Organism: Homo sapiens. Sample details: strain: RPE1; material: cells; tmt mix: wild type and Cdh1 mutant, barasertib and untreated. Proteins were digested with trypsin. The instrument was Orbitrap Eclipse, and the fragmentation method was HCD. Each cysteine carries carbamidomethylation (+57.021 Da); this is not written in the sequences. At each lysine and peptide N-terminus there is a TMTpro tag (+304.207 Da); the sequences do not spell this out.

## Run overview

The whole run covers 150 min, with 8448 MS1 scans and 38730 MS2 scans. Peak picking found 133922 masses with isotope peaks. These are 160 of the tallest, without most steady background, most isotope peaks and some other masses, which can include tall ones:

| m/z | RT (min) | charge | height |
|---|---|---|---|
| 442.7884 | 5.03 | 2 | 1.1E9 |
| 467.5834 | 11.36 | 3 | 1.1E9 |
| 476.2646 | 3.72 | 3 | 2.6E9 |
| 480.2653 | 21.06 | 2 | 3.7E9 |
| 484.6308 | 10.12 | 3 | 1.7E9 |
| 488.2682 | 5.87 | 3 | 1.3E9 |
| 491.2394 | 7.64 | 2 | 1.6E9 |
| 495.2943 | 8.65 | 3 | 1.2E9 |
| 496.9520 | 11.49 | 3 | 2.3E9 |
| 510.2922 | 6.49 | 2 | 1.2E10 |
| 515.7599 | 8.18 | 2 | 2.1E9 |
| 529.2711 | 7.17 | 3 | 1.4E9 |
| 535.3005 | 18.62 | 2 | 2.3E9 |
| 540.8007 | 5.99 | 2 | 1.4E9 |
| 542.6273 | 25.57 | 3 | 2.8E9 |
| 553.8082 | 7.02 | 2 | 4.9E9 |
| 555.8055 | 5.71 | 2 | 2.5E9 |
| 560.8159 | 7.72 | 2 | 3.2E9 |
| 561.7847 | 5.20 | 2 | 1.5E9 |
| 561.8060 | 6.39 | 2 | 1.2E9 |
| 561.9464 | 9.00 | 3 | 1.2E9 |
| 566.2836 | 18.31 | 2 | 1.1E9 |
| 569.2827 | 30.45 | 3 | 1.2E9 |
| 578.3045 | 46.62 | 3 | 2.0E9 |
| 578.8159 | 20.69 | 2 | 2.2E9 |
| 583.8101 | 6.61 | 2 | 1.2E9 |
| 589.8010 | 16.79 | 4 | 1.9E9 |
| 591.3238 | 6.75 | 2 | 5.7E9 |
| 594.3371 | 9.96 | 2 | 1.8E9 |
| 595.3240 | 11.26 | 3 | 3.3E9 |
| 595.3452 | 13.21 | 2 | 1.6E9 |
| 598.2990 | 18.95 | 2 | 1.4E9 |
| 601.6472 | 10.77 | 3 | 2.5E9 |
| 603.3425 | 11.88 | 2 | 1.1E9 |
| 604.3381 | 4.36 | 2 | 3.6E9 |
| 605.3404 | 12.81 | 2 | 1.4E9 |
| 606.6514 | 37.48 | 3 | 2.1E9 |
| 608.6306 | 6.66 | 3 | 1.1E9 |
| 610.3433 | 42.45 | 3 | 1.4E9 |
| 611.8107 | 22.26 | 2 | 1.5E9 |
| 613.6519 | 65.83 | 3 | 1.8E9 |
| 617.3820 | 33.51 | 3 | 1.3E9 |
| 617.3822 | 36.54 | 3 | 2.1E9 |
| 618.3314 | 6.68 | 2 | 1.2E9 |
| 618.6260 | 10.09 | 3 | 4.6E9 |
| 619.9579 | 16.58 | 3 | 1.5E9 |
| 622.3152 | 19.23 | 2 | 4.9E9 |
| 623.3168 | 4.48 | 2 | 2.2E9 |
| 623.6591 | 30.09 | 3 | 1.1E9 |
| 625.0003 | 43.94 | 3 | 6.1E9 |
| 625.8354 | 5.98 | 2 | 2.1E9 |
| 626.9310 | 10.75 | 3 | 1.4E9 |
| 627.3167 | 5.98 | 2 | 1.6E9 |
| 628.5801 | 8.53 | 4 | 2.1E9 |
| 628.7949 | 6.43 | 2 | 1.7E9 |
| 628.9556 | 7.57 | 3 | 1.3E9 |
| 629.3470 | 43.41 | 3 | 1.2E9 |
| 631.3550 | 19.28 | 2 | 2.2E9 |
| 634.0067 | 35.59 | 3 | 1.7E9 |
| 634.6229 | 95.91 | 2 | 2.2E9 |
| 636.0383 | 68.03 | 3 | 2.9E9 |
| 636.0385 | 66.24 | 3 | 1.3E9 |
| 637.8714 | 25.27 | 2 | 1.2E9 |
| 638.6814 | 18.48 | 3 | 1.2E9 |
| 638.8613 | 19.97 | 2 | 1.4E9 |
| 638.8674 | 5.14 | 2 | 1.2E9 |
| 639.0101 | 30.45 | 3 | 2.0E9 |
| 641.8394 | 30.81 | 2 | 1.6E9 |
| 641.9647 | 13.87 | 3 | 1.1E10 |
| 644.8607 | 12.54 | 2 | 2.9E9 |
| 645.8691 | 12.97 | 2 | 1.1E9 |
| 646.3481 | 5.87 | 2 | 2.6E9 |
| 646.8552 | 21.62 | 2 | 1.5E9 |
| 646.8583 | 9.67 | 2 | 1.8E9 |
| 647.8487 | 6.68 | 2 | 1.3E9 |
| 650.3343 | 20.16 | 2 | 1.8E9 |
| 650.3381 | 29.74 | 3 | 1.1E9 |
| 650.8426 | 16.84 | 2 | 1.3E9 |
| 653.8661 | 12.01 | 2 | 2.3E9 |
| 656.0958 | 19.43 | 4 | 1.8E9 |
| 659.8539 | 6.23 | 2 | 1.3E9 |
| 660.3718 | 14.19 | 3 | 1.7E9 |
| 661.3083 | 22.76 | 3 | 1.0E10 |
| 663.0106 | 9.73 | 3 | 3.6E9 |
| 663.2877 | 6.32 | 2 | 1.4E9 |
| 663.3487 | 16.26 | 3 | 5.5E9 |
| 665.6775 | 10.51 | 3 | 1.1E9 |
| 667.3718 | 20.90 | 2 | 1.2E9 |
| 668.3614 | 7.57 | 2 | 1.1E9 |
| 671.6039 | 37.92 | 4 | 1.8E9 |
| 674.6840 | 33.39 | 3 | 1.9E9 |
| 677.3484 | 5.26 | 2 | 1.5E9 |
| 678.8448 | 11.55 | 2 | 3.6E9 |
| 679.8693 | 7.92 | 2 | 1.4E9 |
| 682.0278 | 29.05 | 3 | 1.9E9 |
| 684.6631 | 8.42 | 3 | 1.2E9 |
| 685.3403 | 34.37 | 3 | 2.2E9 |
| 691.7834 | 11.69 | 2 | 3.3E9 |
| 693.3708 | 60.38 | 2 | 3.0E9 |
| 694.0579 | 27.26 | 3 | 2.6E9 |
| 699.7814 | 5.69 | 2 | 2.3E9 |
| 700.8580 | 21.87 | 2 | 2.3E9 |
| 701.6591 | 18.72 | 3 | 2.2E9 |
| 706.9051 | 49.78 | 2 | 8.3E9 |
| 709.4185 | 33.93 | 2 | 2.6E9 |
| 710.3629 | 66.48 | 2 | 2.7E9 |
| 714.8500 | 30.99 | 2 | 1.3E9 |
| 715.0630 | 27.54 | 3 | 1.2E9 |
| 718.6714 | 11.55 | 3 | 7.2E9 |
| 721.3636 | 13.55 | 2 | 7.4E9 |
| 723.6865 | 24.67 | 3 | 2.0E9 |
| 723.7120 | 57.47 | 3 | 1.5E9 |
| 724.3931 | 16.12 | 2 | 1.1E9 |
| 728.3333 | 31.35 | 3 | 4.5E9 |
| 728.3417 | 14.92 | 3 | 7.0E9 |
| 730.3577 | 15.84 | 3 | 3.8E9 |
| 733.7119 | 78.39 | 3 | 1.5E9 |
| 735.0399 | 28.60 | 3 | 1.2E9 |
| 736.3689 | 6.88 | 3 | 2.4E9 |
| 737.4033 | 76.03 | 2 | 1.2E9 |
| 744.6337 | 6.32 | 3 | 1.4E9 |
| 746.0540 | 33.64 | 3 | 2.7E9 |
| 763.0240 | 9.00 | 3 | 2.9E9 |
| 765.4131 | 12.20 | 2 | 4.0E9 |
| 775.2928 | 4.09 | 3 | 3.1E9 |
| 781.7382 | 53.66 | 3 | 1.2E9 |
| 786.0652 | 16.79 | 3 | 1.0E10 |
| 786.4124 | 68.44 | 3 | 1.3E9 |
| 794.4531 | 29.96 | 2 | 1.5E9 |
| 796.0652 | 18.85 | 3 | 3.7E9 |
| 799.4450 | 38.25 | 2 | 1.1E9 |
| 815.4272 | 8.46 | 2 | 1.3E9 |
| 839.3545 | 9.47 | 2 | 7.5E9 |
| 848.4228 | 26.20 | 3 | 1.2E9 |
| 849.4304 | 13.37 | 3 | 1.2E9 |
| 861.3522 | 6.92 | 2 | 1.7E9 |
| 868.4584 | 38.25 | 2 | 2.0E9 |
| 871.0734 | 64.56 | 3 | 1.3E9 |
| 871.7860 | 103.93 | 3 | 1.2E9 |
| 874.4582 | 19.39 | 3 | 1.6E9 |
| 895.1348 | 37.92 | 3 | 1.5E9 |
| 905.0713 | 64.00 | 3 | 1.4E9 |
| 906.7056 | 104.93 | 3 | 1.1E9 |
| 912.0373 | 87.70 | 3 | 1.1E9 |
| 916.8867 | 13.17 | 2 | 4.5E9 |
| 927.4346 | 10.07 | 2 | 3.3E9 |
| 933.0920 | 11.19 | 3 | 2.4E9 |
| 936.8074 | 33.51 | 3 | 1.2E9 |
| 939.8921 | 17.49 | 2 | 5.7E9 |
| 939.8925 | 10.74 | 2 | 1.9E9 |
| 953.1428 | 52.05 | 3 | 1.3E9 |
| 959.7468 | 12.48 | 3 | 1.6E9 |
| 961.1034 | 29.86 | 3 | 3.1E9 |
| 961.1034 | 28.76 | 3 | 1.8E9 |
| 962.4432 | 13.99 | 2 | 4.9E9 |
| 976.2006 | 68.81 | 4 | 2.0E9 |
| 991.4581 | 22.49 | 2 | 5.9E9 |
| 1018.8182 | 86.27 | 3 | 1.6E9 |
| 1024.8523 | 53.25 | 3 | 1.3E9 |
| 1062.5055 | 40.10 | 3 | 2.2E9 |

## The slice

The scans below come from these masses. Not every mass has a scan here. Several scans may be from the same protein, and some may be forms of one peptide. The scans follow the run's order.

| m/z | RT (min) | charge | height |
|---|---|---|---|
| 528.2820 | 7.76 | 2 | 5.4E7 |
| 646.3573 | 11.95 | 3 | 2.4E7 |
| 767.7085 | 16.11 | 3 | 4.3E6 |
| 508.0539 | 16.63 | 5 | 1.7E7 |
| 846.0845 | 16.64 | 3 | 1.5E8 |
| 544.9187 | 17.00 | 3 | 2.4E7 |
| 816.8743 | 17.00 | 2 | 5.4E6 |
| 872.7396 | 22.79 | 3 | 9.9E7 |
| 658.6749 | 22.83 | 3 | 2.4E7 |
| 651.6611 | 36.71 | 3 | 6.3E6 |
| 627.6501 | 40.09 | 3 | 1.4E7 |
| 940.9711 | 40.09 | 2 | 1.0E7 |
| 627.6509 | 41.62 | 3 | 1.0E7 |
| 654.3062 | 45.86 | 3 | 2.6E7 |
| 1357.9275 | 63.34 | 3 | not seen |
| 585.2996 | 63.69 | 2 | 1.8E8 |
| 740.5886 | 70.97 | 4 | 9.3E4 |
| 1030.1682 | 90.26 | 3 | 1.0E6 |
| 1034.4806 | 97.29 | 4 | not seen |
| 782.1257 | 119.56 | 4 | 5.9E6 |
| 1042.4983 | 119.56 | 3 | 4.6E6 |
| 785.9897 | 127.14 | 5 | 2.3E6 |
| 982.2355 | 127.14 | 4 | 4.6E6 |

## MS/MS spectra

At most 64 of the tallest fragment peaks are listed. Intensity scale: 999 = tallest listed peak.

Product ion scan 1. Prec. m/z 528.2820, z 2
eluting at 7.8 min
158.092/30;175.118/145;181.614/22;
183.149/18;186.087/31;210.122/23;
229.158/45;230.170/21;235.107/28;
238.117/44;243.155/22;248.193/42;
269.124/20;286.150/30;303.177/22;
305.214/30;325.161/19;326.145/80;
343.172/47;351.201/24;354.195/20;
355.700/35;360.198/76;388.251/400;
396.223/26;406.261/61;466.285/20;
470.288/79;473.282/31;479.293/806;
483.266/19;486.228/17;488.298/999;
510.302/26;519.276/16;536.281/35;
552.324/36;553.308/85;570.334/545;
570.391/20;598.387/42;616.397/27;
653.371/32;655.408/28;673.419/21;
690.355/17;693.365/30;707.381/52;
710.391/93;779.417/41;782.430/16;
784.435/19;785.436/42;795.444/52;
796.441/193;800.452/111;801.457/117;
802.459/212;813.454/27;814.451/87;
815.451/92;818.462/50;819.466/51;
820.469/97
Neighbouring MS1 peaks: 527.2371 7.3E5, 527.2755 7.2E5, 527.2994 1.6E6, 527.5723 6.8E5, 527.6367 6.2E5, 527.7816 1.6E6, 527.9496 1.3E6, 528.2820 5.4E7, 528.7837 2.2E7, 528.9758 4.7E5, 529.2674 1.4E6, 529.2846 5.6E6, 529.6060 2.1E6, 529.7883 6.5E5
Possible identities:
1) T[Phospho]PAGAVR [less likely, 20%]
2) T[Phospho]PGALGR [less likely, 10%]
3) T[Phospho]PGLAGR [less likely, 5%]
4) other [more likely than not, 65%]
Fragment matches for the first candidate: y1-NH3 158.092; y1 175.118; intact tag 305.214; int(PAGAV) 396.223; y5 473.282; prec-H3PO4++ 479.293; b1 486.228; prec-H2O++ 519.276; y6-NH3 553.308; y6 570.334

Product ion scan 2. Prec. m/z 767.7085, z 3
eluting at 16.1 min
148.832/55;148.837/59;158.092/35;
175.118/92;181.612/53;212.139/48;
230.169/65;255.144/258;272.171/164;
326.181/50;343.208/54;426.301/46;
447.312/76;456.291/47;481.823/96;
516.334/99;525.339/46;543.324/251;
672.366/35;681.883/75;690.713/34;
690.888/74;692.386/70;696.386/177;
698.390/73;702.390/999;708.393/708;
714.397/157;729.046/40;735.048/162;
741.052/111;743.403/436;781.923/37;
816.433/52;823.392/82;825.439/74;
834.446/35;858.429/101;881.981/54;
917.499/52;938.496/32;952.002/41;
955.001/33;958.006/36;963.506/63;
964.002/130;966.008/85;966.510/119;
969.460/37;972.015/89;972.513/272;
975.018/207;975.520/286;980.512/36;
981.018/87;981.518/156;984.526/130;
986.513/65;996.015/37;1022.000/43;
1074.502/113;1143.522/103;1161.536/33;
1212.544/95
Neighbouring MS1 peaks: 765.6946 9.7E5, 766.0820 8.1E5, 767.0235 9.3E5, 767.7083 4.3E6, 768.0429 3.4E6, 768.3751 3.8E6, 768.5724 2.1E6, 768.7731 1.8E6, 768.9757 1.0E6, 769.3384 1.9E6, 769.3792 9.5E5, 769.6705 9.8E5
Possible identities:
1) KRS[Phospho]SS[Phospho]EDAESLAPR [about even, 60%]
2) KRS[Phospho]S[Phospho]SEDAESLAPR [less likely, 35%]
Fragment matches for the first candidate: y1-NH3 158.092; y1 175.118; y2-NH3 255.144; y2 272.171; y3-NH3 326.181; y3 343.208; b2++ 447.312; y4 456.291; b3-H3PO4++ 481.823; b4-H3PO4++ 525.339; y5 543.324; y6 672.366; prec-H3PO4+++ 735.048; y7 743.403; y8 858.429; y9-H2O 969.460; y11-H3PO4 1143.522

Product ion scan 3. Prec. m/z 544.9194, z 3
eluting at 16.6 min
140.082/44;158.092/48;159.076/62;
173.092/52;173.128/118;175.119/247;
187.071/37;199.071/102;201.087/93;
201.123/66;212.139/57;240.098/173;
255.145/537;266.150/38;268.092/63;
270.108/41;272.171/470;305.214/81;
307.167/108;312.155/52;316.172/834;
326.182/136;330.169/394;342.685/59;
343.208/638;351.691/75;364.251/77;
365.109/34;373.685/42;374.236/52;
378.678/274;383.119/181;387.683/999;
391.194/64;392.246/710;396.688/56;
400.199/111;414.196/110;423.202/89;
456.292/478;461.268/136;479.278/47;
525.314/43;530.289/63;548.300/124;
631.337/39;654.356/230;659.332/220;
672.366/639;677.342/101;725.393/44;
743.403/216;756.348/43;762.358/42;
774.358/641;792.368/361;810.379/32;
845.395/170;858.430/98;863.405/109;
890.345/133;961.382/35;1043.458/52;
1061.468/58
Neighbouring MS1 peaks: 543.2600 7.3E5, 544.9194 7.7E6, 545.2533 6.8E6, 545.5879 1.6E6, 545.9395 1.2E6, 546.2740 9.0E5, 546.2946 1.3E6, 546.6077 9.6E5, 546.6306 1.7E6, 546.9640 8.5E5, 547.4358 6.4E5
Possible identities:
1) SSS[Phospho]EDAESLAPR [highly likely, 95%]
Fragment matches: y1-NH3 158.092; int(DA-CO) 159.076; int(AE-CO) 173.092; int(SL-CO) 173.128; y1 175.119; int(DA) 187.071; int(AE) 201.087; int(SL) 201.123; y2-NH3 255.145; y2 272.171; intact tag 305.214; y3-NH3 326.182; y3 343.208; a1 364.251; b1 392.246; y4 456.292; b2-H2O 461.268; b2 479.278; y5-H2O 525.314; b3-H3PO4 548.300; y6-H2O 654.356; y6 672.366; b4-H3PO4 677.342; y7-H2O 725.393; y7 743.403; b5-H3PO4 792.368; y8 858.430; b6-H3PO4 863.405; b5 890.345; b6 961.382

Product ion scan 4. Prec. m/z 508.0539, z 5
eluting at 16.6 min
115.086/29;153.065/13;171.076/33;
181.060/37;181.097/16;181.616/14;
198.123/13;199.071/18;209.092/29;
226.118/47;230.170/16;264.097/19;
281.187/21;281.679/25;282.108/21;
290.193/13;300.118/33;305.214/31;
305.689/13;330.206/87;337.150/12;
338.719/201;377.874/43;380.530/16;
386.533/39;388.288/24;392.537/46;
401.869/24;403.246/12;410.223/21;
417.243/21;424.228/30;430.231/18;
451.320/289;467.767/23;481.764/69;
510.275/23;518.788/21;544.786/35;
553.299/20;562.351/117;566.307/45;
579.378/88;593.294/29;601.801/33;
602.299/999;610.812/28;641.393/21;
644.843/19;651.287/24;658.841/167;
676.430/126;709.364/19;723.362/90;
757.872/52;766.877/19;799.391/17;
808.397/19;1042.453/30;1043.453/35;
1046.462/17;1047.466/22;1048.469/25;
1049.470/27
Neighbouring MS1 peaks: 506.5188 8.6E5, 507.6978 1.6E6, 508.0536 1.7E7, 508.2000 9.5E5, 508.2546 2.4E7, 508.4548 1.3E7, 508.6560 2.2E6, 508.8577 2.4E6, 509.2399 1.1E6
Possible identities:
1) SRPTSEGS[Phospho]DIESTEPQK [almost certain, 99%]
Fragment matches: int(PQ-CO) 198.123; int(PQ) 226.118; y2-NH3++ 281.679; y2++ 290.193; intact tag 305.214; y3-NH3++ 330.206; y3++ 338.719; b5++ 417.243; y1 451.320; b6++ 481.764; b7++ 510.275; b8-H3PO4++ 544.786; y2-NH3 562.351; y2 579.378; b9-H3PO4++ 602.299; b9++ 651.287; b10-H3PO4++ 658.841; y3 676.430; b11-H3PO4++ 723.362; b12-H3PO4++ 766.877

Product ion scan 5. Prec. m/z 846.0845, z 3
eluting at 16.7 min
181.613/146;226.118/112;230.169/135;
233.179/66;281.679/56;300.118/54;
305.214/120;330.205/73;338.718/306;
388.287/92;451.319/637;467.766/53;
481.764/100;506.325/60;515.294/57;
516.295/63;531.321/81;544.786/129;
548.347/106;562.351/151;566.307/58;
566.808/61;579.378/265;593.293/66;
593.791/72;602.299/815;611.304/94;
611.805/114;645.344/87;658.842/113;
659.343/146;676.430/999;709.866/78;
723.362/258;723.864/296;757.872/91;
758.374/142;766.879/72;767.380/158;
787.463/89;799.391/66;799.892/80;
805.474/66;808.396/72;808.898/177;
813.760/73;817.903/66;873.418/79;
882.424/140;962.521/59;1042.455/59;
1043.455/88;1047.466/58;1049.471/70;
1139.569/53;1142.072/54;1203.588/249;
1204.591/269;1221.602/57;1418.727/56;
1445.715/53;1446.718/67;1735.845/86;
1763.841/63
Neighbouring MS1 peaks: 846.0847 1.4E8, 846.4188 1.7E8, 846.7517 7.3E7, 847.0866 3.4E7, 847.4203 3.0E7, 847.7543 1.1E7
Same neutral mass as scan 4, at another charge and at about the same time. The peaks in common include scan 4's b6++, y1, y2, y3 and y3++.
Possible identities:
1) SRPTSEGS[Phospho]DIESTEPQK [almost certain, 99%]
Fragment matches: int(PQ) 226.118; y2-NH3++ 281.679; intact tag 305.214; y3-NH3++ 330.205; y3++ 338.718; y1 451.319; b6++ 481.764; b2-NH3 531.321; b8-H3PO4++ 544.786; b2 548.347; y2-NH3 562.351; y2 579.378; b9-H3PO4++ 602.299; b10-H3PO4++ 658.842; b10-H3PO4++ isotope 659.343; y3 676.430; b11-H3PO4++ 723.362; b11-H3PO4++ isotope 723.864; b12-H3PO4++ 766.879; y4-H2O 787.463; y4 805.474; b6 962.521; b9-H3PO4 1203.588; b9-H3PO4 isotope 1204.591; b11-H3PO4 1445.715; b11-H3PO4 isotope 1446.718

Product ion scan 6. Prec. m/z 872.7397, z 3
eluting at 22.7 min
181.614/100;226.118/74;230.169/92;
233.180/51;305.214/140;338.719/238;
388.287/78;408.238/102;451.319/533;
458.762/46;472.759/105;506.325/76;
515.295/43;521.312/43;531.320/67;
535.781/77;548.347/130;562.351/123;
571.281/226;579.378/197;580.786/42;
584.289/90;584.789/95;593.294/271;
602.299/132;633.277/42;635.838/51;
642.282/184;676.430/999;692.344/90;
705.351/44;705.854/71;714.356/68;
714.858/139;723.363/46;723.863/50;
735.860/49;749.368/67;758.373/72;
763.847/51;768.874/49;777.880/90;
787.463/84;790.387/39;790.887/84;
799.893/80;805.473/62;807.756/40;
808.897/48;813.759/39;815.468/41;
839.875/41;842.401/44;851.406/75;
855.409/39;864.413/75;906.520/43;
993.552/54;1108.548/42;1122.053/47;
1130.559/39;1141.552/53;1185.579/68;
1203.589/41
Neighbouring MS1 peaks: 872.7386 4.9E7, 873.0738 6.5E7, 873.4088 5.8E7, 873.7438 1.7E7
Against scan 4, the neutral mass is about 79.96 Da heavier. The peaks in common include scan 4's y1, y2, y3 and y3++.
Possible identities:
1) SRPTS[Phospho]EGSDIES[Phospho]TEPQK [more likely than not, 65%]
2) SRPT[Phospho]SEGSDIES[Phospho]TEPQK [less likely, 15%]
3) SRPTS[Phospho]EGS[Phospho]DIESTEPQK [less likely, 10%]
Fragment matches for the first candidate: int(PQ) 226.118; intact tag 305.214; y3++ 338.719; b5-H3PO4++ 408.238; y1 451.319; b6-H3PO4++ 472.759; b2-NH3 531.320; b2 548.347; y2-NH3 562.351; y2 579.378; b9-H3PO4++ 602.299; b9-H2O++ 642.282; y3 676.430; b11-H3PO4++ 723.363; b11-H3PO4++ isotope 723.863; y4-H2O 787.463; y4 805.473; b5-H3PO4 815.468; y5 906.520; b9-H3PO4 1203.589

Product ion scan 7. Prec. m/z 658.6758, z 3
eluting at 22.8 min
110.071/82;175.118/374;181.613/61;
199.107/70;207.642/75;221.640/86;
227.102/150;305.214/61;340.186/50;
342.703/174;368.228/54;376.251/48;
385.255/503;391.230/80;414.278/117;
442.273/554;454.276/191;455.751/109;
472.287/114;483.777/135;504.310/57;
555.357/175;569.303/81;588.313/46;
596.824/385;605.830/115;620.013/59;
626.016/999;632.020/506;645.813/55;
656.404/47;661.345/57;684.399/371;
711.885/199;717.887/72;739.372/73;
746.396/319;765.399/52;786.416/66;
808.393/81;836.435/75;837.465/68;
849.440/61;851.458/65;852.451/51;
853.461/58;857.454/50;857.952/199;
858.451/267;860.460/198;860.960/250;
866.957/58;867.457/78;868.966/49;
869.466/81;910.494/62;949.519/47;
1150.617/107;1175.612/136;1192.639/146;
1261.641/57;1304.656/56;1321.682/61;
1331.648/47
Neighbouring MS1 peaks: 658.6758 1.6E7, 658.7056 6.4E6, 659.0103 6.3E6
Possible identities:
1) HIEPELAGRDS[Phospho]PIR [almost certain, 99%]
Fragment matches: immonium H 110.071; y1 175.118; int(EP-CO) 199.107; b1++ 221.640; int(EP) 227.102; intact tag 305.214; int(IEP) 340.186; b3++ 342.703; y3-NH3 368.228; y3 385.255; b4++ 391.230; a1 414.278; b1 442.273; y4-H3PO4 454.276; b5++ 455.751; y9-H3PO4++ 483.777; b2 555.357; y5-H3PO4 569.303; y11-H3PO4++ 596.824; prec-H3PO4+++ 626.016; y11++ 645.813; a3 656.404; y12-H3PO4++ 661.345; b3 684.399; b10++ 711.885; y13-H3PO4++ 717.887; b11-H3PO4++ 746.396; b13-H3PO4++ 851.458; y8-H3PO4 853.461; b5 910.494; y11-H3PO4 1192.639; y12-H3PO4 1321.682

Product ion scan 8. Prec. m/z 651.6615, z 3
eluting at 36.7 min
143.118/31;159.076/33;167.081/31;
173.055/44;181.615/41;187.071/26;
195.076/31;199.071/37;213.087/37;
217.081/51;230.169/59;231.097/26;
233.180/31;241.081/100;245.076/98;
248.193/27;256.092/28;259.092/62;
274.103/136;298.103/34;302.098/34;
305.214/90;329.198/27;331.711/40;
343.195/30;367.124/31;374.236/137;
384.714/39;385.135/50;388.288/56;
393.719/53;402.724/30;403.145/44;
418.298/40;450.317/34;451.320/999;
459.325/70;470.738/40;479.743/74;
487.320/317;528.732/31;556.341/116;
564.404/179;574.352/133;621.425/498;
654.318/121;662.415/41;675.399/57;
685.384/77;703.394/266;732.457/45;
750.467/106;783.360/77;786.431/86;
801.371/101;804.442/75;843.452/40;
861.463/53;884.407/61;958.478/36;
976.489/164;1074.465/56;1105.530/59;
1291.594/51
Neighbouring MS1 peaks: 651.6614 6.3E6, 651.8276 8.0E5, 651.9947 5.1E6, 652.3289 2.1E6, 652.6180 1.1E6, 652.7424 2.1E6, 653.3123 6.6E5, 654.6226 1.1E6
Possible identities:
1) S[Phospho]ISETGDEEGLK [almost certain, 99%]
Fragment matches: int(TG) 159.076; int(GD) 173.055; int(EG) 187.071; int(SE-H2O) 199.071; int(ET-H2O) 213.087; int(SE) 217.081; int(ET) 231.097; int(EE-H2O) 241.081; int(DE) 245.076; int(TGD-H2O) 256.092; int(EE) 259.092; int(TGD) 274.103; int(GDE) 302.098; intact tag 305.214; int(ETGD) 403.145; y1 451.320; b2-H3PO4 487.320; y2 564.404; b3-H3PO4 574.352; y3 621.425; b3-H2O 654.318; b4-H3PO4 703.394; y4-H2O 732.457; y4 750.467; b4-H2O 783.360; b4 801.371; b5-H3PO4 804.442; b6-H3PO4 861.463; b5-H2O 884.407; b7-H3PO4 976.489; b7 1074.465; b8-H3PO4 1105.530; b10-H3PO4 1291.594

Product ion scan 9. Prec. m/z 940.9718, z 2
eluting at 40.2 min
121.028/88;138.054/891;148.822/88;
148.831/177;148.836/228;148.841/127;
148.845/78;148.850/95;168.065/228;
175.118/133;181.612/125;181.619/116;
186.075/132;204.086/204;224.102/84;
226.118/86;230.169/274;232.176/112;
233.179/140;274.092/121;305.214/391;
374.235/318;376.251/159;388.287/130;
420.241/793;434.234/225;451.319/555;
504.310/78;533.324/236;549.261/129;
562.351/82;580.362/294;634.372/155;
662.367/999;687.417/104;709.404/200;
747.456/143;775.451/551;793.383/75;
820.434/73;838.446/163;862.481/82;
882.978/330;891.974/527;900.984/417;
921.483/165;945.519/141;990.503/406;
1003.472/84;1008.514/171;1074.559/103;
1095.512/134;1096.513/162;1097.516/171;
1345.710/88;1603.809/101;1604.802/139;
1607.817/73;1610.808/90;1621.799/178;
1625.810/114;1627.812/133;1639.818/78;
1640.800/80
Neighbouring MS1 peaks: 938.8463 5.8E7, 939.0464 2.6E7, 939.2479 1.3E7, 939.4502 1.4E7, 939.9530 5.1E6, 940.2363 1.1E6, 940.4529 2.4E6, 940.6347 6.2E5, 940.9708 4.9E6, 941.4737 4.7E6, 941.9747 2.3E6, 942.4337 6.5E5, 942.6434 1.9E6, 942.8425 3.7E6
Possible identities:
1) DIEIST[Phospho]EEEK [almost certain, 99%]
Fragment matches: intact tag 305.214; b1 420.241; y1 451.319; b2 533.324; y2-H2O 562.351; y2 580.362; a3 634.372; b3 662.367; y3 709.404; a4 747.456; b4 775.451; y4-H2O 820.434; y4 838.446; b5 862.481; y5-H3PO4 921.483; b6-H3PO4 945.519; y6-H3PO4 1008.514; b7-H3PO4 1074.559

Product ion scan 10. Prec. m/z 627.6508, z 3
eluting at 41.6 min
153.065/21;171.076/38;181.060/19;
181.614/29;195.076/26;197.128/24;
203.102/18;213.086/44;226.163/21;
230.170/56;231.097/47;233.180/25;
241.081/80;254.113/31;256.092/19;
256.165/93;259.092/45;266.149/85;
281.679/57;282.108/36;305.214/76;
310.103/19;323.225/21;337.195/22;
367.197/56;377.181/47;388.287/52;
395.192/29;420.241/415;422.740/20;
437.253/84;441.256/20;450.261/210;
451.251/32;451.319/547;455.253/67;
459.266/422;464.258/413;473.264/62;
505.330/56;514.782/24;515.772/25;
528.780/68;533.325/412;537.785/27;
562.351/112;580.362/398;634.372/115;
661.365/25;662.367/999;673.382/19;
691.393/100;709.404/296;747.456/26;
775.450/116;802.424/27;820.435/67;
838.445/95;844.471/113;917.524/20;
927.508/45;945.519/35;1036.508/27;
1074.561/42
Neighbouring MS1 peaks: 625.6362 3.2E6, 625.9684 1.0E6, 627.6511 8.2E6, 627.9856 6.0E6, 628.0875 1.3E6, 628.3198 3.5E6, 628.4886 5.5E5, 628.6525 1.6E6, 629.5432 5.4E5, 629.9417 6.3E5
Same neutral mass as scan 9, in a different charge state. A modification may sit on another residue here, which would move the fragments between the two sites. Shared peaks include that scan's b1, b2, b3, b4, y1, y2, y3 and y4.
Possible identities:
1) DIEIS[Phospho]TEEEK [highly likely, 95%]
Fragment matches: int(TE-CO) 203.102; int(TE-H2O) 213.086; y1++ 226.163; int(TE) 231.097; int(EE-H2O) 241.081; int(EE) 259.092; y2-H2O++ 281.679; intact tag 305.214; b1 420.241; y1 451.319; a2 505.330; b2 533.325; y2-H2O 562.351; y2 580.362; a3 634.372; b3 662.367; y3-H2O 691.393; y3 709.404; a4 747.456; b4 775.450; y4-H2O 820.435; y4 838.445; b5-H3PO4 844.471; b6-H3PO4 945.519; b7-H3PO4 1074.561

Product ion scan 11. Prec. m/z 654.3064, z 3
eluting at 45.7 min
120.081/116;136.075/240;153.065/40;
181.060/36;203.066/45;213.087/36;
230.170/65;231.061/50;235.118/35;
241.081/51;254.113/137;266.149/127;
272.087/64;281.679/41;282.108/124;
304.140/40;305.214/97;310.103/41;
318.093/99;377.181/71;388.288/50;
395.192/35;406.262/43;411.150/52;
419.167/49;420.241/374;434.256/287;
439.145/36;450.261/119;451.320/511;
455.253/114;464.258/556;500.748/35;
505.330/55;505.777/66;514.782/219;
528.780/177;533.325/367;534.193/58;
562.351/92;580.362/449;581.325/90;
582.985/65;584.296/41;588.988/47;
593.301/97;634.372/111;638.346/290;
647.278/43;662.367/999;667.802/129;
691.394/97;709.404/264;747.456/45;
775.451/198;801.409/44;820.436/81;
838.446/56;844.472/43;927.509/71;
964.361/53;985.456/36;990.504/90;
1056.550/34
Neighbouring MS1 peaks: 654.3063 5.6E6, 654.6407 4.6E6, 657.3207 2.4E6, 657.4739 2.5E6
Against scan 10, this peptide measures about 79.97 Da heavier. The peaks in common include that scan's b1, b2, b3, b4, y1, y2, y3 and y4.
Possible identities:
1) DIEIS[Phospho]T[Phospho]EEEK [almost certain, 99%]
Fragment matches: y2-H2O++ 281.679; intact tag 305.214; b1 420.241; y1 451.320; a2 505.330; b2 533.325; y2-H2O 562.351; y2 580.362; a3 634.372; b3 662.367; y3-H2O 691.394; y3 709.404; a4 747.456; b4 775.451; y4-H2O 820.436; y4 838.446; b5-H3PO4 844.472

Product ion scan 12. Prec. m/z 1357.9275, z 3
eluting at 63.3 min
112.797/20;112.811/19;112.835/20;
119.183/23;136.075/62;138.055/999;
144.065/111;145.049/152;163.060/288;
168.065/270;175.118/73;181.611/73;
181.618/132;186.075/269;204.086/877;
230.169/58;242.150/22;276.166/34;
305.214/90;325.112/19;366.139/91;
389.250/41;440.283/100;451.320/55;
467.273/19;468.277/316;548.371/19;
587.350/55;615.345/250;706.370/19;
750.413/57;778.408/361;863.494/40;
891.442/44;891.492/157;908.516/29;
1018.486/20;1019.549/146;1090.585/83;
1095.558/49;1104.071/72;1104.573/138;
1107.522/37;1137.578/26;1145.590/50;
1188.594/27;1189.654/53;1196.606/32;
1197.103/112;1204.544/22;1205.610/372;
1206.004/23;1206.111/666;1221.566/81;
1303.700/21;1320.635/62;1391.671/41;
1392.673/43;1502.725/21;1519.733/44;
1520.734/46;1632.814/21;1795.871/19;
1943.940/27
Possible identities:
1) YFYLQAVNSEGQN[Glycan:HexNAc2Hex9]LTR [highly likely, 90%]
Fragment matches: immonium Y 136.075; HexNAc fragment oxonium 138.055; HexNAc fragment oxonium 144.065; HexNAc-2H2O oxonium 168.065; y1 175.118; HexNAc-H2O oxonium 186.075; HexNAc oxonium 204.086; int(LQ) 242.150; y2 276.166; intact tag 305.214; HexHexNAc oxonium 366.139; y3 389.250; a1 440.283; b1 468.277; a2 587.350; b2 615.345; y13-H2O++ 706.370; a3 750.413; b3 778.408; a4 863.494; b4 891.492; y9 1018.486; b5 1019.549; b6 1090.585; Y0++ 1104.071; Y0++ isotope 1104.573; y11 1188.594; b7 1189.654; Y1++ 1205.610; Y1++ isotope 1206.111; b8 1303.700

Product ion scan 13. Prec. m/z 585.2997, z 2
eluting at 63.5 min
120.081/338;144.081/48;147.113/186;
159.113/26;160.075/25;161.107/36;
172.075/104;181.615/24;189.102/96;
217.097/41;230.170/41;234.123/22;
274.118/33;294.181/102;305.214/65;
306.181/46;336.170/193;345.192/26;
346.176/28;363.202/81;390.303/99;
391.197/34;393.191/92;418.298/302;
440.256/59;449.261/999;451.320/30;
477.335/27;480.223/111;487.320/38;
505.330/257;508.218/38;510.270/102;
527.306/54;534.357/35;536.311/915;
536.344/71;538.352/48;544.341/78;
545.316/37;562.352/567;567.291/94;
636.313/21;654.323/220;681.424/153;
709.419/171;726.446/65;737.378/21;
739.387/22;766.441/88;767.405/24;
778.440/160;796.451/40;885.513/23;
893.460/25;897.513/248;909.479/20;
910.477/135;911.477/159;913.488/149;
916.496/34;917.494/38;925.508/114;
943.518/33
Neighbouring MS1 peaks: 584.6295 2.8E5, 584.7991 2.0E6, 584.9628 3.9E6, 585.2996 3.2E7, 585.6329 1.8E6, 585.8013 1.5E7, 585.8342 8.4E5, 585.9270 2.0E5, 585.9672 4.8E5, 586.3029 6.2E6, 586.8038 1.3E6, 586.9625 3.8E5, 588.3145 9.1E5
Possible identities: unknown

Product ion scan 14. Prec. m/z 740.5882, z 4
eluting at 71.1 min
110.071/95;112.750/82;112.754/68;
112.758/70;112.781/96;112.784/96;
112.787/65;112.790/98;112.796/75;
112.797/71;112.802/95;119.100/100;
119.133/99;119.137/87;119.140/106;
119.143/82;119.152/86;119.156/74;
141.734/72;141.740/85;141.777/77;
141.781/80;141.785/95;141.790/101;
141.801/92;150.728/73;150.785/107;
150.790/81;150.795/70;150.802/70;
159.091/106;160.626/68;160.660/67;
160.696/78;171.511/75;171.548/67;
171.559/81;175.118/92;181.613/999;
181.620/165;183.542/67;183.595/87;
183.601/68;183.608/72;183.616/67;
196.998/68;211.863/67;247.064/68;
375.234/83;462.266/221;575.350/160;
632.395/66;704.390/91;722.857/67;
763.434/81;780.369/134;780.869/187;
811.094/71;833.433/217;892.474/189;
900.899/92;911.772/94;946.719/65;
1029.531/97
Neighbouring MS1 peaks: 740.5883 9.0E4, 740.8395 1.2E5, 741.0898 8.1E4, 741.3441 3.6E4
Possible identities:
1) EVVMEHPSSGSDWS[Phospho]DVEEISTVR [highly likely, 95%]
Fragment matches: immonium H 110.071; immonium W 159.091; y1 175.118; y3 375.234; y4 462.266; y5 575.350; b3 632.395; y6 704.390; b11++ 722.857; b4 763.434; b12++ 780.369; b12++ isotope 780.869; y7 833.433; b5 892.474; b6 1029.531

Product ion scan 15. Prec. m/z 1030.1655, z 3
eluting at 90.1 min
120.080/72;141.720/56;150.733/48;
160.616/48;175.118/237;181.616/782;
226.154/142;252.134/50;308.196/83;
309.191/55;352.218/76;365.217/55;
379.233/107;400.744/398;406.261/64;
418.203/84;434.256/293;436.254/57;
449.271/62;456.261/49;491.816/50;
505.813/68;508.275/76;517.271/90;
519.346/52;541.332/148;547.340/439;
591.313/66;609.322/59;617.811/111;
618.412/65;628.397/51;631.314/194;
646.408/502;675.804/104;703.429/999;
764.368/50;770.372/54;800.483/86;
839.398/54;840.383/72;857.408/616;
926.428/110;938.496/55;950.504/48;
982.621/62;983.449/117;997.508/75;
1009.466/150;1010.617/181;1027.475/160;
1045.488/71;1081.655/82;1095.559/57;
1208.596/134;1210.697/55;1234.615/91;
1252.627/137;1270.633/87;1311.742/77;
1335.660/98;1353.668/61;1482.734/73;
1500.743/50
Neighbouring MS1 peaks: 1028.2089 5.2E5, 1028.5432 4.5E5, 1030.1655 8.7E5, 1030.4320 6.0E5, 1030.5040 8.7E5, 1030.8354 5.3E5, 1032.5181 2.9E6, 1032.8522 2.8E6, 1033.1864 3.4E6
Possible identities: none found

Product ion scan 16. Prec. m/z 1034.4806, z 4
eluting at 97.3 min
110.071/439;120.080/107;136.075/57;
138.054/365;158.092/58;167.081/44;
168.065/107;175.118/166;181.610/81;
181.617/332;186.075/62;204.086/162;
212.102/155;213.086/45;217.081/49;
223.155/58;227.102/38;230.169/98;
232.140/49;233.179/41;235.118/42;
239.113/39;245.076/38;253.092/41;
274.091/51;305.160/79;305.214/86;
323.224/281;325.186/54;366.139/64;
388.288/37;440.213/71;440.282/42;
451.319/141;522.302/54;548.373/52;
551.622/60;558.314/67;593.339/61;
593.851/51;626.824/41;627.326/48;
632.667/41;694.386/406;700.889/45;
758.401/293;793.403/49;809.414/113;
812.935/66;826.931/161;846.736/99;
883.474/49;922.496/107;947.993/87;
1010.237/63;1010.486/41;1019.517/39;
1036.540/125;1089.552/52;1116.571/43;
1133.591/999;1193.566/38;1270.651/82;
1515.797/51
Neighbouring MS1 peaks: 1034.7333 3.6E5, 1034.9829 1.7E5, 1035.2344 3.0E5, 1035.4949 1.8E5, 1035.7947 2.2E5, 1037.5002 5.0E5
Possible identities: no confident match

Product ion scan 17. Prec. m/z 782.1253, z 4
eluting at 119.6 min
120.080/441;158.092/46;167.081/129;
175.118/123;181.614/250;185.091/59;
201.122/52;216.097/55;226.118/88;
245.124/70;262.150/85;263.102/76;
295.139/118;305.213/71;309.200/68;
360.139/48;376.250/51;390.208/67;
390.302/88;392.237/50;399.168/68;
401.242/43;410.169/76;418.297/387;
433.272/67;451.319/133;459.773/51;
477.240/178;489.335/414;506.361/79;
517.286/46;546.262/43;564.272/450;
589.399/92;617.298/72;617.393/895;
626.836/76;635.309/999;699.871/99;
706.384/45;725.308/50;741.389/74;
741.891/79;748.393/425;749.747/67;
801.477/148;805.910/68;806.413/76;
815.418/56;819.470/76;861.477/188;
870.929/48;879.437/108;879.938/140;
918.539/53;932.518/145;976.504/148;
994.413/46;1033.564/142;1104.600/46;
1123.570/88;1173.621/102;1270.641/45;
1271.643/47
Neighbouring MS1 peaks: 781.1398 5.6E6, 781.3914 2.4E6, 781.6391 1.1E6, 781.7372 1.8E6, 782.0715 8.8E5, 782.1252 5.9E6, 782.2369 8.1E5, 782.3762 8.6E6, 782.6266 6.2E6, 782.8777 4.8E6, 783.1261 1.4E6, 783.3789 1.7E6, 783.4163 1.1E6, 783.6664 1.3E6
Possible identities:
1) IAQPSMTAS[Phospho]PQTEEFFDLIASSQSR [highly likely, 95%]
Fragment matches: immonium F 120.080; y1-NH3 158.092; int(PS-H2O) 167.081; y1 175.118; int(PS) 185.091; int(SQ) 216.097; int(QP) 226.118; y2-NH3 245.124; y2 262.150; int(FD) 263.102; intact tag 305.213; int(TEE) 360.139; y3 390.208; a1 390.302; int(FFD) 410.169; b1 418.297; y4 477.240; b2 489.335; y5-H2O 546.262; y5 564.272; a3 589.399; y6-H2O 617.298; b3 617.393; y6 635.309; y7 748.393; b5 801.477; y8 861.477; b6 932.518; y9 976.504; b7 1033.564; b8 1104.600; y10 1123.570; b9-H3PO4 1173.621; y11 1270.641; y11 isotope 1271.643

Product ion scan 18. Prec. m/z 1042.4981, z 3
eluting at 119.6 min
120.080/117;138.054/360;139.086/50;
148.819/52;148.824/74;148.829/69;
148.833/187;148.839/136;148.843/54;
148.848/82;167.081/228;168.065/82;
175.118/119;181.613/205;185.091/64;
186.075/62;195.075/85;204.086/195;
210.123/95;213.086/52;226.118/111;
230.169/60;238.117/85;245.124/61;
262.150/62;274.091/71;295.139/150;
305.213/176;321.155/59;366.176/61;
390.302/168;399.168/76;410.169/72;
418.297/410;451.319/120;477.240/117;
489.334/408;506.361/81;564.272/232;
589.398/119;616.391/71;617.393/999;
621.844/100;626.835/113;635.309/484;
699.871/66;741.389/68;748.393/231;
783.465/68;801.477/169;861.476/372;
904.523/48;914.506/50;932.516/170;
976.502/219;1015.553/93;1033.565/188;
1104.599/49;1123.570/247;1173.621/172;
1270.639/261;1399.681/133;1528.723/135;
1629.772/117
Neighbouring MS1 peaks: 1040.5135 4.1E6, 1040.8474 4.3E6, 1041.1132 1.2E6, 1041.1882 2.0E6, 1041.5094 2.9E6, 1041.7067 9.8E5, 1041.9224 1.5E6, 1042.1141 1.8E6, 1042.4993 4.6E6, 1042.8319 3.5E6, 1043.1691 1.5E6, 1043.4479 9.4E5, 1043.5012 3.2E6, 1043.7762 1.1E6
The same neutral mass as scan 17, in a different charge state and at about the same time. The peaks in common include that scan's y4, y5, y6, y7, y8, y9, y10 and y11.
Possible identities:
1) IAQPSMTAS[Phospho]PQTEEFFDLIASSQSR [almost certain, 99%]
Fragment matches: immonium F 120.080; int(PS-H2O) 167.081; y1 175.118; int(PS) 185.091; int(QP) 226.118; y2-NH3 245.124; y2 262.150; intact tag 305.213; a1 390.302; int(FFD) 410.169; b1 418.297; y4 477.240; b2 489.334; y5 564.272; a3 589.398; b3 617.393; y6 635.309; y7 748.393; b5-H2O 783.465; b5 801.477; y8 861.476; a6 904.523; b6-H2O 914.506; b6 932.516; y9 976.502; b7-H2O 1015.553; b7 1033.565; b8 1104.599; y10 1123.570; b9-H3PO4 1173.621; y11 1270.639; y12 1399.681; y13 1528.723; y14 1629.772

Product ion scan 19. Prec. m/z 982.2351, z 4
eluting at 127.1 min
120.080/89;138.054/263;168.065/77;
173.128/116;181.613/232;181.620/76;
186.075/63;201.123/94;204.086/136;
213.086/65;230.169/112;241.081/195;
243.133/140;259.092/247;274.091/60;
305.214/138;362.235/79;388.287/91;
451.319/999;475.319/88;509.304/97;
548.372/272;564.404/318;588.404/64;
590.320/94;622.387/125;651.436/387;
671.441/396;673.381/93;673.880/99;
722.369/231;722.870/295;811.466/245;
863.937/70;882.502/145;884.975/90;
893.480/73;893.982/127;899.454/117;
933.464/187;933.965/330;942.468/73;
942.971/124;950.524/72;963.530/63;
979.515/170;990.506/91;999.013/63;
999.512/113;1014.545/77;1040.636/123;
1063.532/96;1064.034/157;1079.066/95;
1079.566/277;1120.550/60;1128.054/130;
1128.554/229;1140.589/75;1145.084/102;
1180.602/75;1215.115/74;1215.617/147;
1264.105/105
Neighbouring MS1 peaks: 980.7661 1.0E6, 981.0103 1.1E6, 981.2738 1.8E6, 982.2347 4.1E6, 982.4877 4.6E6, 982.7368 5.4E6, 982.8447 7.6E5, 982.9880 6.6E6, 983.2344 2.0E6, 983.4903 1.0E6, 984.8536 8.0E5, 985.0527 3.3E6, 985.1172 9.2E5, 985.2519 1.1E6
Possible identities:
1) GFLSSGGS[Phospho]PLRPANASLEEMASLEEEACSLK [about even, 40%]
2) GFLS[Phospho]SGGSPLRPANASLEEMASLEEEACSLK [less likely, 35%]
3) GFLSS[Phospho]GGSPLRPANASLEEMASLEEEACSLK [less likely, 20%]
Fragment matches for the first candidate: immonium F 120.080; int(LS-CO) 173.128; int(LS) 201.123; int(EE-H2O) 241.081; int(LE) 243.133; int(EE) 259.092; intact tag 305.214; b1 362.235; y1 451.319; b2 509.304; y2 564.404; b3 622.387; y3 651.436; b11-H3PO4++ 673.381; b11-H3PO4++ isotope 673.880; b11++ 722.369; b11++ isotope 722.870; y4 811.466; y5 882.502; b16-H3PO4++ 893.480; b16-H3PO4++ isotope 893.982; b16-H2O++ 933.464; b16-NH3++ 933.965; b16++ 942.468; b16++ isotope 942.971; b8-H3PO4 979.515; b17-NH3++ 990.506; b17++ 999.013; b17++ isotope 999.512; b18-H3PO4++ 1014.545; b18++ 1063.532; b18++ isotope 1064.034; b19-H3PO4++ 1079.066; b19++ 1128.054; b19++ isotope 1128.554; y7 1140.589; b22-NH3++ 1264.105

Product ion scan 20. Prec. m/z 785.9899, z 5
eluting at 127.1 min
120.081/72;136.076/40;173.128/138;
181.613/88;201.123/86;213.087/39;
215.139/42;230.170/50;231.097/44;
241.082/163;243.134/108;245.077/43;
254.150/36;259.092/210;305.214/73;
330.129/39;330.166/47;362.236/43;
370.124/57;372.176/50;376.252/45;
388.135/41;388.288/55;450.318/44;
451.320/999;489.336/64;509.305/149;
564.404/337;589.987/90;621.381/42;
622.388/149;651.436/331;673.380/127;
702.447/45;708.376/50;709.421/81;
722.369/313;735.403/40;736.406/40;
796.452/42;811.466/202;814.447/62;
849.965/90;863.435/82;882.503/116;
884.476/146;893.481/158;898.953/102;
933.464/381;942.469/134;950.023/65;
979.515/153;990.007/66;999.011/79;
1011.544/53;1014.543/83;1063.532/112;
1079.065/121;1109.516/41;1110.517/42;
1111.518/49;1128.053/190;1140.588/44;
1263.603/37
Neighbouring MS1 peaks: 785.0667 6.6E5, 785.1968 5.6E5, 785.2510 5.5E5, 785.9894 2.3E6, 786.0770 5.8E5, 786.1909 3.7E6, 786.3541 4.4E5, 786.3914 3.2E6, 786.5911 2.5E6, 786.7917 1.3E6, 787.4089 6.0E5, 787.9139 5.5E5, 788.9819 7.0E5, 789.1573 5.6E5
Possible identities:
1) GFLSSGGS[Phospho]PLRPANASLEEMASLEEEACSLK [highly likely, 95%]
Fragment matches: immonium F 120.081; int(LS-CO) 173.128; int(LS) 201.123; int(LE-CO) 215.139; int(EE-CO) 231.097; int(EE-H2O) 241.082; int(LE) 243.134; int(EE) 259.092; intact tag 305.214; int(EEA) 330.129; int(SLE) 330.166; b1 362.236; int(EEE-H2O) 370.124; int(LEE) 372.176; int(EEE) 388.135; y1 451.320; b2 509.305; y2 564.404; b3 622.388; y3 651.436; b11-H3PO4++ 673.380; b4 709.421; b11++ 722.369; b5 796.452; y4 811.466; b14-H3PO4++ 814.447; b15-H3PO4++ 849.965; b14++ 863.435; y5 882.503; b16-H3PO4++ 893.481; b15++ 898.953; b16-H2O++ 933.464; b16++ 942.469; b17-H3PO4++ 950.023; b8-H3PO4 979.515; b17-H2O++ 990.007; b17++ 999.011; y6 1011.544; b18-H3PO4++ 1014.543; b18++ 1063.532; b19-H3PO4++ 1079.065; b19++ 1128.053; y7 1140.588; b22-H2O++ 1263.603

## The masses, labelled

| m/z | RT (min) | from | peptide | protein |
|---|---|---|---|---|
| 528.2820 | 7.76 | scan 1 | T[Phospho]PAGAVR (only a guess) | - |
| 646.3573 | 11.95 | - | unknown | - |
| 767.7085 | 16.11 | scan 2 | KRS[Phospho]SS[Phospho]EDAESLAPR (site uncertain) | LARP7 |
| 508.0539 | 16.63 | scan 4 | SRPTSEGS[Phospho]DIESTEPQK | LARP7 |
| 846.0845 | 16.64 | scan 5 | SRPTSEGS[Phospho]DIESTEPQK | LARP7 |
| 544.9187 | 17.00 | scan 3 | SSS[Phospho]EDAESLAPR | LARP7 |
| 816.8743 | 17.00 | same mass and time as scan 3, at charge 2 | SSS[Phospho]EDAESLAPR | LARP7 |
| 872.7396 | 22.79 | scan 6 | SRPTS[Phospho]EGSDIES[Phospho]TEPQK (site uncertain) | LARP7 |
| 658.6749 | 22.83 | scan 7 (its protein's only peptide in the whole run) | HIEPELAGRDS[Phospho]PIR | CCZ1 (rests on one peptide) |
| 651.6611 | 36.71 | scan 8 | S[Phospho]ISETGDEEGLK | BRPF3 |
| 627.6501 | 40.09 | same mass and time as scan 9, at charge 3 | DIEIST[Phospho]EEEK | LARP7 |
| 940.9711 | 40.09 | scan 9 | DIEIST[Phospho]EEEK | LARP7 |
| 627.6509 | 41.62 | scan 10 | DIEIS[Phospho]TEEEK | LARP7 |
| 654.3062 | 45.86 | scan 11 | DIEIS[Phospho]T[Phospho]EEEK | LARP7 |
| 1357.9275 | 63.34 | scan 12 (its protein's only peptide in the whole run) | YFYLQAVNSEGQN[Glycan:HexNAc2Hex9]LTR | POGLUT3 (rests on one peptide) |
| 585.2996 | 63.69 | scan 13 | unknown | - |
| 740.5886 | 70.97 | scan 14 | EVVMEHPSSGSDWS[Phospho]DVEEISTVR | TATDN2 |
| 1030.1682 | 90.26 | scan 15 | unknown | - |
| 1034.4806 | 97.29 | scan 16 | unknown | - |
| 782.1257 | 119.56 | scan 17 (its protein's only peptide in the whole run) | IAQPSMTAS[Phospho]PQTEEFFDLIASSQSR | GPSM1 (rests on one peptide) |
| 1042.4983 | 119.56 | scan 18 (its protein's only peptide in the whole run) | IAQPSMTAS[Phospho]PQTEEFFDLIASSQSR | GPSM1 (rests on one peptide) |
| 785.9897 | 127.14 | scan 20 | GFLSSGGS[Phospho]PLRPANASLEEMASLEEEACSLK | TATDN2 |
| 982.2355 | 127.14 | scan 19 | GFLSSGGS[Phospho]PLRPANASLEEMASLEEEACSLK (site uncertain) | TATDN2 |

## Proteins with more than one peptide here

- Scans 2, 3, 4, 5, 6, 9, 10 and 11: 4 peptides of La-related protein 7 (LARP7, Q4G0J3). These scans cover residues 254-270, 296-309 and 333-342 of its 582 residues.
- Scans 14, 19 and 20: 2 peptides of 3'-5' RNA nuclease TATDN2 (TATDN2, Q93075). These scans cover residues 108-138 and 321-343 of its 761 residues.